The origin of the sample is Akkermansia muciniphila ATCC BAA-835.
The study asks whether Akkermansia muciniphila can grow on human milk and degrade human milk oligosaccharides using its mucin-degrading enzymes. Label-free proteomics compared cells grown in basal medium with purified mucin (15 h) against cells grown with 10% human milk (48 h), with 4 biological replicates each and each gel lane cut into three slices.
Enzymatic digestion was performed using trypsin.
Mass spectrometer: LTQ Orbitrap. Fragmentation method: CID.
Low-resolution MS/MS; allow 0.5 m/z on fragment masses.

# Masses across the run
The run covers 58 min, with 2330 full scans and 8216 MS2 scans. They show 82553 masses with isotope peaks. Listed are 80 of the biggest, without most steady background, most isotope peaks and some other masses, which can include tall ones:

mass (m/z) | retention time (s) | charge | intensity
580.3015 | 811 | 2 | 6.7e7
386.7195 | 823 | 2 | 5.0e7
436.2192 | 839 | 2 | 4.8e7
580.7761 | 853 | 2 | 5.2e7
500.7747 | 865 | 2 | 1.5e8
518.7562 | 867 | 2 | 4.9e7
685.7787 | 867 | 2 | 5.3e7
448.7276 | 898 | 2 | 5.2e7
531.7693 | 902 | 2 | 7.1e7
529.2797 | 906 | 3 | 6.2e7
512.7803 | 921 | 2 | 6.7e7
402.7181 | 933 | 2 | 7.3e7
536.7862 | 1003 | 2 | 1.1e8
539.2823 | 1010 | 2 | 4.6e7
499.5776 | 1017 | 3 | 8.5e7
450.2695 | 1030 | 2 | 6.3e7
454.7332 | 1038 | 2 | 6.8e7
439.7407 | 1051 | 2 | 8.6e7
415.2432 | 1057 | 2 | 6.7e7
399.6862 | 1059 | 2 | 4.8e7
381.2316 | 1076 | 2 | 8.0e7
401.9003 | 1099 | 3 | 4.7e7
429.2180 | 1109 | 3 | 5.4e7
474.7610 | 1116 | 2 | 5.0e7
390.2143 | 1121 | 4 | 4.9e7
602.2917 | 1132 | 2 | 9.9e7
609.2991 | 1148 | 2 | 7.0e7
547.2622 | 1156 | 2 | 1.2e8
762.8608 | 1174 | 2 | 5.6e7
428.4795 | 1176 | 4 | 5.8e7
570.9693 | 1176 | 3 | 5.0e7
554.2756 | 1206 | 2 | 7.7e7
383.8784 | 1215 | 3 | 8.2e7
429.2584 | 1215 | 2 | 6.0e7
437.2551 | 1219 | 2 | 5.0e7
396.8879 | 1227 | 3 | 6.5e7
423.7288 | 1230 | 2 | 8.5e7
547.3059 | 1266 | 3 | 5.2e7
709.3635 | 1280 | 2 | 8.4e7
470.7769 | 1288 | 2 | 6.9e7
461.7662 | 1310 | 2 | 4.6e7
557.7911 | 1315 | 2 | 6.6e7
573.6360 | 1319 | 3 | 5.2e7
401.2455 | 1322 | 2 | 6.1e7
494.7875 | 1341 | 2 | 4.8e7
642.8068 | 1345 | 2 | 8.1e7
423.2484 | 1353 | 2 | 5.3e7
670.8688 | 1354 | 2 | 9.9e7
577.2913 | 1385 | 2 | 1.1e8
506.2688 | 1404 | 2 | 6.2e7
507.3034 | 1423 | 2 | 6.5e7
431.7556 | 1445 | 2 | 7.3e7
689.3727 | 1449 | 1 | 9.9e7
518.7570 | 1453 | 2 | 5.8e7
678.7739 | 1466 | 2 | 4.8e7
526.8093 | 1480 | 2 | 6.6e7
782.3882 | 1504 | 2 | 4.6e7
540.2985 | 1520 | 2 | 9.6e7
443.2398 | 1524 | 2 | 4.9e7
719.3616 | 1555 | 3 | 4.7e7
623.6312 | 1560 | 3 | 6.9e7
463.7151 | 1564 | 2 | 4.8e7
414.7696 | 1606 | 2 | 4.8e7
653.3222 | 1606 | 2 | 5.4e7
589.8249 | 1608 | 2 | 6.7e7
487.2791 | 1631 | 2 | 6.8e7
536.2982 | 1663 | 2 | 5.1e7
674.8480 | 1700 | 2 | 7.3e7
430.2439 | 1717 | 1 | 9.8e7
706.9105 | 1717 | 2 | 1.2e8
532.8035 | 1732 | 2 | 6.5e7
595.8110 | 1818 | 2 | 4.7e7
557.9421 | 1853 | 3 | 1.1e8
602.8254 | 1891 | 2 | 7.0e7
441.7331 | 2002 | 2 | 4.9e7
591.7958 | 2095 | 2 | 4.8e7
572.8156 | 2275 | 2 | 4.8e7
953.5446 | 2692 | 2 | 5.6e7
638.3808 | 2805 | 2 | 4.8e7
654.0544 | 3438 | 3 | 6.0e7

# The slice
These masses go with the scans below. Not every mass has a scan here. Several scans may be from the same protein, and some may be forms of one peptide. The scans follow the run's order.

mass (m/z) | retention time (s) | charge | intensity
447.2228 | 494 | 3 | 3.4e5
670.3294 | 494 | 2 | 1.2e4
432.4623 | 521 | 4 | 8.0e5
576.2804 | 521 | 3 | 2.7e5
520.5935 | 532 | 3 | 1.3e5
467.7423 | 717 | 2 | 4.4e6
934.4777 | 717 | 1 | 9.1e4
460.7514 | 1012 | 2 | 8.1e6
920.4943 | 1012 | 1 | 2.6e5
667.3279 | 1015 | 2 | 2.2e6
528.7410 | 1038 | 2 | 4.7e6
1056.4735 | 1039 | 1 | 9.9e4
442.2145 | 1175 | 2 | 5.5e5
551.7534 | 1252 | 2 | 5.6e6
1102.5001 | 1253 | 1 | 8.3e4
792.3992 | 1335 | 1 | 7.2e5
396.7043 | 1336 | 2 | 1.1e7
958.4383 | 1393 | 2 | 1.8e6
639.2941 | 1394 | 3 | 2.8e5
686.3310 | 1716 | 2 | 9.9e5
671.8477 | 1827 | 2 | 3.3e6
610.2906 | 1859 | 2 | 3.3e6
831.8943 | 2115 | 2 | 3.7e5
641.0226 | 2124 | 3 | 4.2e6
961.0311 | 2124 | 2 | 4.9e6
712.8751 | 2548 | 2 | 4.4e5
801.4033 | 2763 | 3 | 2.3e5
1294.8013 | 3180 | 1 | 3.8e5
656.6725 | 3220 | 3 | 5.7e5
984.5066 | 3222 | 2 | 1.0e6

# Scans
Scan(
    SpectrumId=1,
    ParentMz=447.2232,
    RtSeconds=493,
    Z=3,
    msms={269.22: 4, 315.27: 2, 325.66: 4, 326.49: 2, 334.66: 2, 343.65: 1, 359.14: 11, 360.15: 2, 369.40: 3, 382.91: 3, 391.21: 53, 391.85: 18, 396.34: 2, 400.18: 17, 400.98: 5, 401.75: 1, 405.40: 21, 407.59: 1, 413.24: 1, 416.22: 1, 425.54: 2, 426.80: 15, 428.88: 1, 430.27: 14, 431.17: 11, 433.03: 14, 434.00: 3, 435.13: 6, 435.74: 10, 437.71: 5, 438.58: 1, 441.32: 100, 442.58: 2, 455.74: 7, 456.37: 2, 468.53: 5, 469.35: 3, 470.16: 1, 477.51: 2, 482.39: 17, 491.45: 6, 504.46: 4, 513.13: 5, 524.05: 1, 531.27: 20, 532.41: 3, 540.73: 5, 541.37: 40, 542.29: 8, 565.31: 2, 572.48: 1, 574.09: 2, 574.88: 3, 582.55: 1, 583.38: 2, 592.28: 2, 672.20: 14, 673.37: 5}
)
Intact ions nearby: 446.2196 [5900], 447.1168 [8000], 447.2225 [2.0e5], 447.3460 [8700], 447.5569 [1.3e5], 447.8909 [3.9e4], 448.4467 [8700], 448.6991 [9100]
Candidate: TGRPEMHTAPSR, 99%
Protein: AsmA-like C-terminal domain-containing protein (Amuc_1639, B2UM15)
Peak identities:
359.14: y(3)
430.27: y(4)
531.27: y(5)
334.66: y(6)++
400.18: y(7)++
315.27: b(3)
541.37: b(5)
672.20: b(6)
405.40: b(7)++
391.21: y(7)-H2O++
482.39: b(9)-H2O++
441.32: precursor-H2O+++
360.15: y(3) isotope
532.41: y(5) isotope
542.29: b(5) isotope
673.37: b(6) isotope

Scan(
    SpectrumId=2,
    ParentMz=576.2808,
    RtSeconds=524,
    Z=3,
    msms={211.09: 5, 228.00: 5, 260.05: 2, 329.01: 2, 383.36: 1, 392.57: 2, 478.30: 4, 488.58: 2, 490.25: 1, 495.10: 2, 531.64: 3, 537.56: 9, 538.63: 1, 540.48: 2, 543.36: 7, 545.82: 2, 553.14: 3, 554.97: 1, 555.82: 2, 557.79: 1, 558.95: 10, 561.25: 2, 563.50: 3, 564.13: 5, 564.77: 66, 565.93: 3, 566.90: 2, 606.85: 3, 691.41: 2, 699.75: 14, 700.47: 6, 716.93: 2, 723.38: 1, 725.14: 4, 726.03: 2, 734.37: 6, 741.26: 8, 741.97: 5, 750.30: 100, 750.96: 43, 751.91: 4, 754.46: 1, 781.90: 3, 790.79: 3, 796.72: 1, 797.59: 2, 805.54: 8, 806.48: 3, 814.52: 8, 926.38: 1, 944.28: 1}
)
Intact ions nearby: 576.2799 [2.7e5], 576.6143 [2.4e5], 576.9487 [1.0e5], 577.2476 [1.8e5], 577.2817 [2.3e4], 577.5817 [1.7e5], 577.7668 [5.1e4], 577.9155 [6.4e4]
Candidate: VQTGEQEGDEKHELK, 99%
Protein: AsmA-like C-terminal domain-containing protein (Amuc_1639, B2UM15)
Peak identities:
260.05: y(2)
478.30: y(8)++
606.85: y(10)++
699.75: y(12)++
750.30: y(13)++
814.52: y(14)++
228.00: b(2)
329.01: b(3)
734.37: b(13)++
790.79: b(14)++
805.54: y(14)-H2O++
211.09: b(2)-NH3
537.56: b(10)++ or y(14)-H2O+++

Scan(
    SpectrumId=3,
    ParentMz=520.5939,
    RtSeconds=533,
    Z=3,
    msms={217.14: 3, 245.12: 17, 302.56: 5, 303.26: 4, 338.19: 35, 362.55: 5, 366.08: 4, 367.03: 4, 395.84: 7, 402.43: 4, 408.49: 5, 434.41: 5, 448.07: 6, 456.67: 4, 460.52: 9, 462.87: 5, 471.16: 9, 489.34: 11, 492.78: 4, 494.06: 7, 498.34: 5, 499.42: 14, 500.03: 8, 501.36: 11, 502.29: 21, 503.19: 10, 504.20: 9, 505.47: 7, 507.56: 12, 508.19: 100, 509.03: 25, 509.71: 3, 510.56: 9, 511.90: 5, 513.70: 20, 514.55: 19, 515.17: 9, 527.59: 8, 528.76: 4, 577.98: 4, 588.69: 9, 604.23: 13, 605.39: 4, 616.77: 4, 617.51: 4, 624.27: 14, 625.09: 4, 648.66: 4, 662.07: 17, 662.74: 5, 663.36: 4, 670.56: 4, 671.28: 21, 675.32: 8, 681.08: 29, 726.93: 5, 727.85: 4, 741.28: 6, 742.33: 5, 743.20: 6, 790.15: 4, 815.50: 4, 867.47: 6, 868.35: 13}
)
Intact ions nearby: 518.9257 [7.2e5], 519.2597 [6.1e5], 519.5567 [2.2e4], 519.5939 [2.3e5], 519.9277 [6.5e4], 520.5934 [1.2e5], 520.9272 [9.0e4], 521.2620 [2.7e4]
Candidate: unidentified

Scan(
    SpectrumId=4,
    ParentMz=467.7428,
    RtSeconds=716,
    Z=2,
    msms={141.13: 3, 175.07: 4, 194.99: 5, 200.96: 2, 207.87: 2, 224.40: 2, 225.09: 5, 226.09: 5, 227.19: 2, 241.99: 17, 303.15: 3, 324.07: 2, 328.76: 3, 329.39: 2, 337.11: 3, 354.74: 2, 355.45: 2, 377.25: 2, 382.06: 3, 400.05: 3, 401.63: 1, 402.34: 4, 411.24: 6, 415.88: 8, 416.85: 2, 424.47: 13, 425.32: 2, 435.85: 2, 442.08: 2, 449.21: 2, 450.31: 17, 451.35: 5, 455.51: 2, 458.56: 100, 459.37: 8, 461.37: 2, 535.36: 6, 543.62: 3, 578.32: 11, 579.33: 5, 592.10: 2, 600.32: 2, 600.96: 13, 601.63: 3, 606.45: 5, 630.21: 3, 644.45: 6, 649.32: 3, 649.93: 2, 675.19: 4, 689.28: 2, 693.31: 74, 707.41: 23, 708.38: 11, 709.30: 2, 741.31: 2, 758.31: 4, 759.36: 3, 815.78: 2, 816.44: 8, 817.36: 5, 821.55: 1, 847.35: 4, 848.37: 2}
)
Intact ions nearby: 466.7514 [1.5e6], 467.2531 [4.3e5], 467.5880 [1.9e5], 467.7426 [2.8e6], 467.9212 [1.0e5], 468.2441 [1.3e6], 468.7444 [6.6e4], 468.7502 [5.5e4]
Candidate: IQSAASMAR, 99%
Protein: Outer membrane autotransporter barrel domain protein (Amuc_0687, B2UPY9)
Peak identities:
175.07: y(1)
535.36: y(5)
693.31: y(7)
241.99: b(2)
400.05: b(4)
689.28: b(7)
225.09: b(2)-NH3
458.56: precursor-H2O++

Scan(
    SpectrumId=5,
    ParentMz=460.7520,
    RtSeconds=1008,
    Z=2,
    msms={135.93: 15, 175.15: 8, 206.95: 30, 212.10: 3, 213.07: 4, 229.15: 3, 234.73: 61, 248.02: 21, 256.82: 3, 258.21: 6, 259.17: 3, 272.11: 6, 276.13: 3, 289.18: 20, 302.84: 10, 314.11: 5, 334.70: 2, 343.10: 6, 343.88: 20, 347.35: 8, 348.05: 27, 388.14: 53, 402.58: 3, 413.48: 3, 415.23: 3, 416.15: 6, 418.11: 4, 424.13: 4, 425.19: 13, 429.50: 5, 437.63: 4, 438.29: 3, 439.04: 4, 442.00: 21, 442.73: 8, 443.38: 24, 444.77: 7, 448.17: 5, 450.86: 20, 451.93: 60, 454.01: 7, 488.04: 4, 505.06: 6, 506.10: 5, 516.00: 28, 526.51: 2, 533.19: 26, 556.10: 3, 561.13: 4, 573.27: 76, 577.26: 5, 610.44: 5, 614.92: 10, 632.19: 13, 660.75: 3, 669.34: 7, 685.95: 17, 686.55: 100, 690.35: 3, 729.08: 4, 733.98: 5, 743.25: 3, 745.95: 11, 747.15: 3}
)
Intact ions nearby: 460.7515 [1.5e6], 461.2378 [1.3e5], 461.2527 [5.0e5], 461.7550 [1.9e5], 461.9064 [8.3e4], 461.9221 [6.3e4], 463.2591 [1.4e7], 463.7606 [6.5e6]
Candidate: AYLNAVNR, 99%
Protein: 2-isopropylmalate synthase (leuA, B2ULC1)
Peak identities:
175.15: y(1)
289.18: y(2)
388.14: y(3)
573.27: y(5)
686.55: y(6)
343.88: y(6)++
425.19: y(7)++
234.73: b(2)
348.05: b(3)
533.19: b(5)
632.19: b(6)
272.11: y(2)-NH3
669.34: y(6)-NH3
206.95: a(2)
451.93: precursor-H2O++
135.93: imm Y

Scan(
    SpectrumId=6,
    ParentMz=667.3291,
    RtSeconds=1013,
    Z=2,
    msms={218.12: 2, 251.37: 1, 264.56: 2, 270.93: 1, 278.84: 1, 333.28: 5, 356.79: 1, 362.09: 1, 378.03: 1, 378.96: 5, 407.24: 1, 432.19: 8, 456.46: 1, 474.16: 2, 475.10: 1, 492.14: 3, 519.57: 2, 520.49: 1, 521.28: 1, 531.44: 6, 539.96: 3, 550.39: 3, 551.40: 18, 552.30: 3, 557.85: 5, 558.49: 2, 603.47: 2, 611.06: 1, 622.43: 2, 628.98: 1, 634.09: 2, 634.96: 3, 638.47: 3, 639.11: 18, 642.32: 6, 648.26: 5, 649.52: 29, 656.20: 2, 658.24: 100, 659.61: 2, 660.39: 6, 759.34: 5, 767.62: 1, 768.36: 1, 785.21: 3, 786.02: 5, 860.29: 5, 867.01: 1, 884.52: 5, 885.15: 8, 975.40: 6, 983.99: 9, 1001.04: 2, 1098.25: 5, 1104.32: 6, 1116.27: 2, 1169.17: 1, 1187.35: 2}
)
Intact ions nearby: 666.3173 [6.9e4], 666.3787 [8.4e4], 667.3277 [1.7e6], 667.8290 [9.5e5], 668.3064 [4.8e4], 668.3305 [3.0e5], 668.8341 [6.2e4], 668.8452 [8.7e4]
Candidate: QTEDTVEVVDAK, 99%
Protein: Outer membrane autotransporter barrel domain protein (Amuc_0687, B2UPY9)
Peak identities:
218.12: y(2)
333.28: y(3)
432.19: y(4)
531.44: y(5)
660.39: y(6)
759.34: y(7)
860.29: y(8)
975.40: y(9)
1104.32: y(10)
603.47: y(11)++
642.32: y(6)-H2O
785.21: b(7)-H2O
884.52: b(8)-H2O
658.24: precursor-H2O++

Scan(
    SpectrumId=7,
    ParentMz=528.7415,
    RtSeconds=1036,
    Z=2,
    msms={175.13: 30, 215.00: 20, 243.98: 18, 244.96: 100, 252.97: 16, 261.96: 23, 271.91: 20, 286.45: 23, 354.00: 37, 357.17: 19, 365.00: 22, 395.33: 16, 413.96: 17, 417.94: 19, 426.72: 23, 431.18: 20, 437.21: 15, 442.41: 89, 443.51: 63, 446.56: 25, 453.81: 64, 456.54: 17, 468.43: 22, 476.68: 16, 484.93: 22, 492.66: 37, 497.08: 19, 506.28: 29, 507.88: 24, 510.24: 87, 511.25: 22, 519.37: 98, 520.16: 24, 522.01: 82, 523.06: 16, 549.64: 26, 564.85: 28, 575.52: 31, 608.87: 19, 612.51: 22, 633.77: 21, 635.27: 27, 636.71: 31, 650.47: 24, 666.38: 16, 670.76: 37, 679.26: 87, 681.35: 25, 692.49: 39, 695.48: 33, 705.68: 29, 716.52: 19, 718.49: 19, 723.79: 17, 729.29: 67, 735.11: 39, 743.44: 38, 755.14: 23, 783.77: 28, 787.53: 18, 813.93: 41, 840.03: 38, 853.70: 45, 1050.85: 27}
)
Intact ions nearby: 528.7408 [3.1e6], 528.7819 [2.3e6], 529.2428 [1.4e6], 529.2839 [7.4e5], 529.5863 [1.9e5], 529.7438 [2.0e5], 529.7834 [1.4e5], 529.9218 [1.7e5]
Candidate: GFSESGPYGR, 90%
Protein: Outer membrane autotransporter barrel domain protein (Amuc_0687, B2UPY9)
Peak identities:
175.13: y(1)
395.33: y(3)
492.66: y(4)
549.64: y(5)
636.71: y(6)

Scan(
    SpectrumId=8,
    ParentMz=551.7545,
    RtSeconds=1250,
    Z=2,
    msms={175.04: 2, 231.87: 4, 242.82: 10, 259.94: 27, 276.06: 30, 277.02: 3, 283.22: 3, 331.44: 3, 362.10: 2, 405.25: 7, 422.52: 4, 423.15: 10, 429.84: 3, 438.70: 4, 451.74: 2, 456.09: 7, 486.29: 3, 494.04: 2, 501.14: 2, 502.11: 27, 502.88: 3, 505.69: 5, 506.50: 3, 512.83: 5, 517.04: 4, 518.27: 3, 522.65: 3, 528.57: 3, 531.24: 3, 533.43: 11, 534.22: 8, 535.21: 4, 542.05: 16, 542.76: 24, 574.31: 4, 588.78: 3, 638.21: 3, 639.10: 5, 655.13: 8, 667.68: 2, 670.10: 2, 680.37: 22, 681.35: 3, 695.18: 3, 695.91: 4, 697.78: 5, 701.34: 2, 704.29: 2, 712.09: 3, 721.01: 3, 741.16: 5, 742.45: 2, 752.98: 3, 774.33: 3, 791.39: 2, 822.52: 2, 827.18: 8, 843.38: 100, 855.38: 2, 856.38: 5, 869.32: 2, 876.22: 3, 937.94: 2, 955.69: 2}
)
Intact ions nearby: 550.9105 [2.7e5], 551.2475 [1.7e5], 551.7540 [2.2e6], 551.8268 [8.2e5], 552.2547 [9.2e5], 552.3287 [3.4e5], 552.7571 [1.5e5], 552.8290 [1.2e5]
Candidate: VC[+57.0215]YQFETR, 99%
Protein: Outer membrane autotransporter barrel domain protein (Amuc_0687, B2UPY9)
Peak identities:
175.04: y(1)
276.06: y(2)
680.37: y(5)
843.38: y(6)
502.11: y(7)++
259.94: b(2)
423.15: b(3)
827.18: b(6)
542.76: precursor-H2O++

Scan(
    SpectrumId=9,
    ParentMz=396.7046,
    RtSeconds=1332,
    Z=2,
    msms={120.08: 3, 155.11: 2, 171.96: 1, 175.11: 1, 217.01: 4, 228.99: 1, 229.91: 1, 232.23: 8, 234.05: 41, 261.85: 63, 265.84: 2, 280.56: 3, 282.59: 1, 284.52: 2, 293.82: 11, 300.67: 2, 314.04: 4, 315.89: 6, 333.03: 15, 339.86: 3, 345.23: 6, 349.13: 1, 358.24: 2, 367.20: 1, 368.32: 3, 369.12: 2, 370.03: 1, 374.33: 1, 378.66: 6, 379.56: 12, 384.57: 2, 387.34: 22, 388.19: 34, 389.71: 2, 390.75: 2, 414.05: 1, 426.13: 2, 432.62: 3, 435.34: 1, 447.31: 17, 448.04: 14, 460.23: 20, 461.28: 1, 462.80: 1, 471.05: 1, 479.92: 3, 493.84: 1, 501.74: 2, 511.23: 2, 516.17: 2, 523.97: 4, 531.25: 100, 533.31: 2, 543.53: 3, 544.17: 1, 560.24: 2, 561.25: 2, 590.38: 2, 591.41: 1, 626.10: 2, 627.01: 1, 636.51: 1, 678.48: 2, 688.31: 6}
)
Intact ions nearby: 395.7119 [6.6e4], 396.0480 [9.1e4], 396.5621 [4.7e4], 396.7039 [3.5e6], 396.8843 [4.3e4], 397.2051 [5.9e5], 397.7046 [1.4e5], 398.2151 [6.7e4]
Candidate: NFADLGR, 99%
Protein: Outer membrane autotransporter barrel domain protein (Amuc_0687, B2UPY9)
Peak identities:
232.23: y(2)
345.23: y(3)
460.23: y(4)
531.25: y(5)
339.86: y(6)++
261.85: b(2)
333.03: b(3)
448.04: b(4)
234.05: a(2)
387.34: precursor-H2O++
120.08: imm F
461.28: y(4) isotope

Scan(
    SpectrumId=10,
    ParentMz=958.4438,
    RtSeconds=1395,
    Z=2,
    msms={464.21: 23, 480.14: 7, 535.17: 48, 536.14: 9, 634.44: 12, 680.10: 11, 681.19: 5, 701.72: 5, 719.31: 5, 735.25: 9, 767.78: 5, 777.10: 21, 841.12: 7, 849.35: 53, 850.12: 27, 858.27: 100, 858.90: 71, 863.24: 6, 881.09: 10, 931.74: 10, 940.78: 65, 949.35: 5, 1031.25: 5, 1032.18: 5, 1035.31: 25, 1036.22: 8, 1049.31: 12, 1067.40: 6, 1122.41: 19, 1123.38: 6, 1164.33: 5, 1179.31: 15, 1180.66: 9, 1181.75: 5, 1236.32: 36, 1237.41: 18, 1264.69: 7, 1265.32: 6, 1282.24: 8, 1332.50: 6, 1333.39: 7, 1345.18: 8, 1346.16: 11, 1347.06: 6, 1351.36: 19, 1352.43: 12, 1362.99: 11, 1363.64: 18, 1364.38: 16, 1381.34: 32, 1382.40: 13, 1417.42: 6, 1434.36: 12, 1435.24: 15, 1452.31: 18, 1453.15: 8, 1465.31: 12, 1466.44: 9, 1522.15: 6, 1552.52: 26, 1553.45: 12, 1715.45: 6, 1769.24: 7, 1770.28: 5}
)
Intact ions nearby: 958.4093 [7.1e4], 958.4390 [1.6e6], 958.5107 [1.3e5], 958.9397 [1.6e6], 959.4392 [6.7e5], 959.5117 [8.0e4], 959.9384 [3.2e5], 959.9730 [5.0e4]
Candidate: TVYSNDGGSWNTVASTEK, 99%
Protein: Outer membrane autotransporter barrel domain protein (Amuc_0687, B2UPY9)
Peak identities:
464.21: y(4)
535.17: y(5)
735.25: y(7)
849.35: y(8)
1035.31: y(9)
1122.41: y(10)
1179.31: y(11)
1236.32: y(12)
1351.36: y(13)
1465.31: y(14)
1552.52: y(15)
1715.45: y(16)
858.27: y(16)++
680.10: b(6)
881.09: b(9)
1067.40: b(10)
1282.24: b(12)
1381.34: b(13)
1452.31: b(14)
1333.39: y(13)-H2O
767.78: y(15)-H2O++
777.10: b(8)-NH3
863.24: b(9)-H2O
1049.31: b(10)-H2O
1164.33: b(11)-NH3
1265.32: b(12)-NH3
1364.38: b(13)-NH3
1434.36: b(14)-H2O
949.35: precursor-H2O++
536.14: y(5) isotope
681.19: b(6) isotope
1036.22: y(9) isotope
1123.38: y(10) isotope
1237.41: y(12) isotope
1352.43: y(13) isotope
1382.40: b(13) isotope
1453.15: b(14) isotope
1466.44: y(14) isotope
1553.45: y(15) isotope

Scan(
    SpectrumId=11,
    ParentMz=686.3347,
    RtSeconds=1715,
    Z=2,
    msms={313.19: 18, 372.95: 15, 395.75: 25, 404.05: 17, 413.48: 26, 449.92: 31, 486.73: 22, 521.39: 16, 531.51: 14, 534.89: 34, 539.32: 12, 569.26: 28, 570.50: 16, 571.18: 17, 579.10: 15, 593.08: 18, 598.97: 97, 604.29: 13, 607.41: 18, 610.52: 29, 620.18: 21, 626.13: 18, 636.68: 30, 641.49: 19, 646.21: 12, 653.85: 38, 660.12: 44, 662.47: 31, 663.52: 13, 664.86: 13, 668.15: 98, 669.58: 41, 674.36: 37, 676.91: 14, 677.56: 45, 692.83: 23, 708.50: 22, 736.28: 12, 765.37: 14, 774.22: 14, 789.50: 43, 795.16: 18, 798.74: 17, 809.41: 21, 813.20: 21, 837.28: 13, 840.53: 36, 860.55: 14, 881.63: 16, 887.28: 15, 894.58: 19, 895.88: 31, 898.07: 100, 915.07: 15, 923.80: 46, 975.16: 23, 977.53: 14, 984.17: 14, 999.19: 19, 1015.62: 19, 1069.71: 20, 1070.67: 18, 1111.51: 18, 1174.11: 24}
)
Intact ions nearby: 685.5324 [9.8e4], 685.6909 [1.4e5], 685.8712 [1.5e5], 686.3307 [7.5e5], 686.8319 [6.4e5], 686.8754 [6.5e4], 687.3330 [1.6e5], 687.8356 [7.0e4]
Candidate: LTSFNTEEFAGR, 90%
Protein: AsmA-like C-terminal domain-containing protein (Amuc_1639, B2UM15)
Peak identities:
708.50: y(6)
809.41: y(7)
923.80: y(8)
1069.71: b(9)
677.56: precursor-H2O++

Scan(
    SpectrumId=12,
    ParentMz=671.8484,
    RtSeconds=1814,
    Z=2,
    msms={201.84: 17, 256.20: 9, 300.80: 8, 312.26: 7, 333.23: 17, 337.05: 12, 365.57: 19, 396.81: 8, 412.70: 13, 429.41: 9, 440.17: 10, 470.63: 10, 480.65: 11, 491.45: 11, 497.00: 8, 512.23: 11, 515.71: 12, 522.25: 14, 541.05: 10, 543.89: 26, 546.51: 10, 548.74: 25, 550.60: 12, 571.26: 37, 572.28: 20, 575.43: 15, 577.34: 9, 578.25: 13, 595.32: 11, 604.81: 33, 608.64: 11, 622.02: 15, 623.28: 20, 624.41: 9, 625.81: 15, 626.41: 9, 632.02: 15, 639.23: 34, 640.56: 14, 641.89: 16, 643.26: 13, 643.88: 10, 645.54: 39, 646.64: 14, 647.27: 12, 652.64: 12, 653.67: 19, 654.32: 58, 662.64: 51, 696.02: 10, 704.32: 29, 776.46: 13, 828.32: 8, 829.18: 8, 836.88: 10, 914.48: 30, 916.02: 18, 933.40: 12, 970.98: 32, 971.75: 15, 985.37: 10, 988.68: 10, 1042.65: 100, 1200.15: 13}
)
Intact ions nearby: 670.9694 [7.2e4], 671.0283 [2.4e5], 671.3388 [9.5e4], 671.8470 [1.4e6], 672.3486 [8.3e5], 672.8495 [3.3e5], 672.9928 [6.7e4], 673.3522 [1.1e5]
Candidate: SNVAGPLGTWNAR, 99%
Protein: Outer membrane autotransporter barrel domain protein (Amuc_0687, B2UPY9)
Peak identities:
546.51: y(4)
647.27: y(5)
704.32: y(6)
914.48: y(8)
1042.65: y(10)
571.26: y(11)++
429.41: b(5)
639.23: b(7)
662.64: precursor-H2O++

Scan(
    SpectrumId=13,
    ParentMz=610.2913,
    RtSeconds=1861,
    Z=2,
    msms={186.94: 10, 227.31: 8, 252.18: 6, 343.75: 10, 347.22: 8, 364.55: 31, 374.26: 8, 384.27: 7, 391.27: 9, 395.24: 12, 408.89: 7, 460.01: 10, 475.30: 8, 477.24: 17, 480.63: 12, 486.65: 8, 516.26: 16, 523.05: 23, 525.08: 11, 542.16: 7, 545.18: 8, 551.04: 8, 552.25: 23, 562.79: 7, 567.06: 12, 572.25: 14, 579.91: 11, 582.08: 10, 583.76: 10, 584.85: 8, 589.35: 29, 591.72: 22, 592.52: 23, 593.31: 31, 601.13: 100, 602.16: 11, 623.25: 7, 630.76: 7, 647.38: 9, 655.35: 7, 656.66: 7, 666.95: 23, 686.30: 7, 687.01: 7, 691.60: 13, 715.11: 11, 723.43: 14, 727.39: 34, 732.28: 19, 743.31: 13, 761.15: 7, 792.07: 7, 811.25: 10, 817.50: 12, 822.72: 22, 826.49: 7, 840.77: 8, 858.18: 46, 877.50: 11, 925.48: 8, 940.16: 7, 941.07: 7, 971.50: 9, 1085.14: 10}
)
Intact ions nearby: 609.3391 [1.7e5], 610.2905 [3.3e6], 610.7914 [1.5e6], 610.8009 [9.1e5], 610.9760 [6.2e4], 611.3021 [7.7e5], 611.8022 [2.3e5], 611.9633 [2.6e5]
Candidate: FTLDGYGAYGR, 99%
Protein: Outer membrane autotransporter barrel domain protein (Amuc_0687, B2UPY9)
Peak identities:
395.24: y(3)
523.05: y(5)
686.30: y(6)
343.75: y(6)++
743.31: y(7)
858.18: y(8)
971.50: y(9)
477.24: b(4)
516.26: b(5)-H2O
601.13: precursor-H2O++

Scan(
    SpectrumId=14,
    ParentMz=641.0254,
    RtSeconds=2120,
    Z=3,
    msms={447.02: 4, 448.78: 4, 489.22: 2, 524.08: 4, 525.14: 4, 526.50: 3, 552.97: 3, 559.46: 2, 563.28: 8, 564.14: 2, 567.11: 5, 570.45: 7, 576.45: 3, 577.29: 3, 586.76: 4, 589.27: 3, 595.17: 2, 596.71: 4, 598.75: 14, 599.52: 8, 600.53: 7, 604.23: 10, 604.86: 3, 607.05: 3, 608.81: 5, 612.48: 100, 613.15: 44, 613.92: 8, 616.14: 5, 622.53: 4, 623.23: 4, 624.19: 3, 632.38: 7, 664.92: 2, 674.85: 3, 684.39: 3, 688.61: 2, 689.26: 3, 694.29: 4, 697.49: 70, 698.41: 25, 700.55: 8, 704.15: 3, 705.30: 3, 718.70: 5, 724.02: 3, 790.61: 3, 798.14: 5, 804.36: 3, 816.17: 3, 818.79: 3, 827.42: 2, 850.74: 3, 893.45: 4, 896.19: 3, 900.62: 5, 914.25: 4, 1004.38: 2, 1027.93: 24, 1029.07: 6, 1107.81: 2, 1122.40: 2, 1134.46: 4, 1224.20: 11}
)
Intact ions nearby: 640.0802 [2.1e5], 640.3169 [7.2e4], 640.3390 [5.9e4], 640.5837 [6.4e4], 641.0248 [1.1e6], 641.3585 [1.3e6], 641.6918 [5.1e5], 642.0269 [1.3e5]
Candidate: VGIQVSDASGNPVPLAQLR, 90%
Protein: Outer membrane autotransporter barrel domain protein (Amuc_0687, B2UPY9)
Peak identities:
697.49: y(6)
893.45: y(8)
576.45: y(11)++
563.28: b(12)++
613.15: b(13)++
698.41: y(6) isotope

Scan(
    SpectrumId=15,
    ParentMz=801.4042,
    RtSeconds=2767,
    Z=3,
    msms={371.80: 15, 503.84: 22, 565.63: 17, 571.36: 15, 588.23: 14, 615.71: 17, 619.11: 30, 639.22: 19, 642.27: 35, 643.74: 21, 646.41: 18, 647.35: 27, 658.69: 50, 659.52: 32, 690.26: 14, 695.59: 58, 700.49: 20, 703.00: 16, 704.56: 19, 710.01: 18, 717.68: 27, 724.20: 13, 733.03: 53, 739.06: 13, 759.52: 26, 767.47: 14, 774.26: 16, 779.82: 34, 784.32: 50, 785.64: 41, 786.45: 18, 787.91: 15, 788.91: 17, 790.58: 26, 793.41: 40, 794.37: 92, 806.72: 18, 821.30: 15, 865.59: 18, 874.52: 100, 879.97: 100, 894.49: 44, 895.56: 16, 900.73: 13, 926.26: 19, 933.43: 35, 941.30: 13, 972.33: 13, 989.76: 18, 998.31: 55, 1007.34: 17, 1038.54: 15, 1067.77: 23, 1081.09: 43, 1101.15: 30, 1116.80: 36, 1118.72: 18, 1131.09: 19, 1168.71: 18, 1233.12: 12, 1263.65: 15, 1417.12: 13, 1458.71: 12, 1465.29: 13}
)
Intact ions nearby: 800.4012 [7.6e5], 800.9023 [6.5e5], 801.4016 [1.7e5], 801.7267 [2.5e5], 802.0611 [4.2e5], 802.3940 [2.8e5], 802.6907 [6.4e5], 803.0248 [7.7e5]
Candidate: unassigned

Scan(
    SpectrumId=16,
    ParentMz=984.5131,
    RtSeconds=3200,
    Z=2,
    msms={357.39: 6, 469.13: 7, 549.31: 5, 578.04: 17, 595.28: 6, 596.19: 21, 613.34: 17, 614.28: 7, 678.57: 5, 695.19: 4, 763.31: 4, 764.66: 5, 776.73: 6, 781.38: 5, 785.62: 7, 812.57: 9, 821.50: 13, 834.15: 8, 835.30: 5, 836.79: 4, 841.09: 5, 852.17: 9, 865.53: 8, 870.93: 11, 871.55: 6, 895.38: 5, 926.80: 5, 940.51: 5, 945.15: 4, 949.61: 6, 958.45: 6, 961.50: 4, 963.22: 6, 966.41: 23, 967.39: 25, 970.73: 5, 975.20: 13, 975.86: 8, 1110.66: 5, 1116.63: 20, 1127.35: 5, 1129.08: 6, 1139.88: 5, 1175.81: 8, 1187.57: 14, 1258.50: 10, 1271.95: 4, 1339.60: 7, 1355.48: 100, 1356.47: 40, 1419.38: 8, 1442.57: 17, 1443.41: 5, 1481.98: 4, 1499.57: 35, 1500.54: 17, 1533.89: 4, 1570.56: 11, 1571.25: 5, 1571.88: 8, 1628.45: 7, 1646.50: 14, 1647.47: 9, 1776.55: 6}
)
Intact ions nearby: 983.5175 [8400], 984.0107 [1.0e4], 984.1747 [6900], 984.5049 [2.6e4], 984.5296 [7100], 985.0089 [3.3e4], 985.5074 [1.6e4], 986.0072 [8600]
Candidate: LNVAAGSPAAQFYENLFR, 90%
Protein: Outer membrane autotransporter barrel domain protein (Amuc_0687, B2UPY9)
Peak identities:
549.31: y(4)
841.09: y(6)
1116.63: y(8)
1187.57: y(9)
1258.50: y(10)
1355.48: y(11)
1442.57: y(12)
1499.57: y(13)
1570.56: y(14)
821.50: y(15)++
870.93: y(16)++
469.13: b(5)
613.34: b(7)
781.38: b(9)
852.17: b(10)
1127.35: b(12)
1419.38: b(14)
1646.50: b(16)
595.28: b(7)-H2O
596.19: b(7)-NH3
763.31: b(9)-H2O
834.15: b(10)-H2O
963.22: b(11)-NH3
975.20: precursor-H2O++
614.28: b(7) isotope
1356.47: y(11) isotope
1443.41: y(12) isotope
1500.54: y(13) isotope
1647.47: b(16) isotope

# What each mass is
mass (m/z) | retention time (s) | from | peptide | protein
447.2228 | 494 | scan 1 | TGRPEMHTAPSR | AsmA-like C-terminal domain-containing protein (B2UM15)
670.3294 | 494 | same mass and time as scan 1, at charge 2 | TGRPEMHTAPSR | AsmA-like C-terminal domain-containing protein (B2UM15)
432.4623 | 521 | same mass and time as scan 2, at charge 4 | VQTGEQEGDEKHELK | AsmA-like C-terminal domain-containing protein (B2UM15)
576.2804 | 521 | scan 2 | VQTGEQEGDEKHELK | AsmA-like C-terminal domain-containing protein (B2UM15)
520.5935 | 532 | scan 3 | unassigned | -
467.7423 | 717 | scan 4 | IQSAASMAR | Outer membrane autotransporter barrel domain protein (B2UPY9)
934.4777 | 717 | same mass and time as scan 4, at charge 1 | IQSAASMAR | Outer membrane autotransporter barrel domain protein (B2UPY9)
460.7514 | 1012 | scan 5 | AYLNAVNR | leuA
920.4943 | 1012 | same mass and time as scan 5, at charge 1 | AYLNAVNR | leuA
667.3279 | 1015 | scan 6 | QTEDTVEVVDAK | Outer membrane autotransporter barrel domain protein (B2UPY9)
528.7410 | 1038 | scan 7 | GFSESGPYGR | Outer membrane autotransporter barrel domain protein (B2UPY9)
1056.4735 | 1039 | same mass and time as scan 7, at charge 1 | GFSESGPYGR | Outer membrane autotransporter barrel domain protein (B2UPY9)
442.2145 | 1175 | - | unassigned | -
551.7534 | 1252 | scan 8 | VC[+57.0215]YQFETR | Outer membrane autotransporter barrel domain protein (B2UPY9)
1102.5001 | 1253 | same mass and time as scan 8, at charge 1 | VC[+57.0215]YQFETR | Outer membrane autotransporter barrel domain protein (B2UPY9)
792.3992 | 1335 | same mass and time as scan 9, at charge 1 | NFADLGR | Outer membrane autotransporter barrel domain protein (B2UPY9)
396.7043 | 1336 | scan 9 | NFADLGR | Outer membrane autotransporter barrel domain protein (B2UPY9)
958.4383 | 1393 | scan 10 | TVYSNDGGSWNTVASTEK | Outer membrane autotransporter barrel domain protein (B2UPY9)
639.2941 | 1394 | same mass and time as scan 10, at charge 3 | TVYSNDGGSWNTVASTEK | Outer membrane autotransporter barrel domain protein (B2UPY9)
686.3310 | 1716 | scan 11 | LTSFNTEEFAGR | AsmA-like C-terminal domain-containing protein (B2UM15)
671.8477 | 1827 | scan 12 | SNVAGPLGTWNAR | Outer membrane autotransporter barrel domain protein (B2UPY9)
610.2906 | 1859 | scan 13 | FTLDGYGAYGR | Outer membrane autotransporter barrel domain protein (B2UPY9)
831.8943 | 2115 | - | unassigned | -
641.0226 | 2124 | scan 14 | VGIQVSDASGNPVPLAQLR | Outer membrane autotransporter barrel domain protein (B2UPY9)
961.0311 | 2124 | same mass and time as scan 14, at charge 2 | VGIQVSDASGNPVPLAQLR | Outer membrane autotransporter barrel domain protein (B2UPY9)
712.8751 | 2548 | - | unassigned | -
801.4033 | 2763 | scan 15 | unassigned | -
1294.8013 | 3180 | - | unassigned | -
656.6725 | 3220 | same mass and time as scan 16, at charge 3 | LNVAAGSPAAQFYENLFR | Outer membrane autotransporter barrel domain protein (B2UPY9)
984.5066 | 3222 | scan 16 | LNVAAGSPAAQFYENLFR | Outer membrane autotransporter barrel domain protein (B2UPY9)

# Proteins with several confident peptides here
- Scans 1, 2 and 11: 3 peptides of AsmA-like C-terminal domain-containing protein (Amuc_1639, B2UM15). These scans cover residues 77-88, 326-340 and 495-506 of its 527 residues.
- Scans 4, 6, 7, 8, 9, 10, 12, 13, 14 and 16: 10 peptides of Outer membrane autotransporter barrel domain protein (Amuc_0687, B2UPY9). These scans cover residues 316-333, 594-612, 682-699, 731-758, 857-867, 924-933, 982-994 and 1021-1028 of its 1044 residues.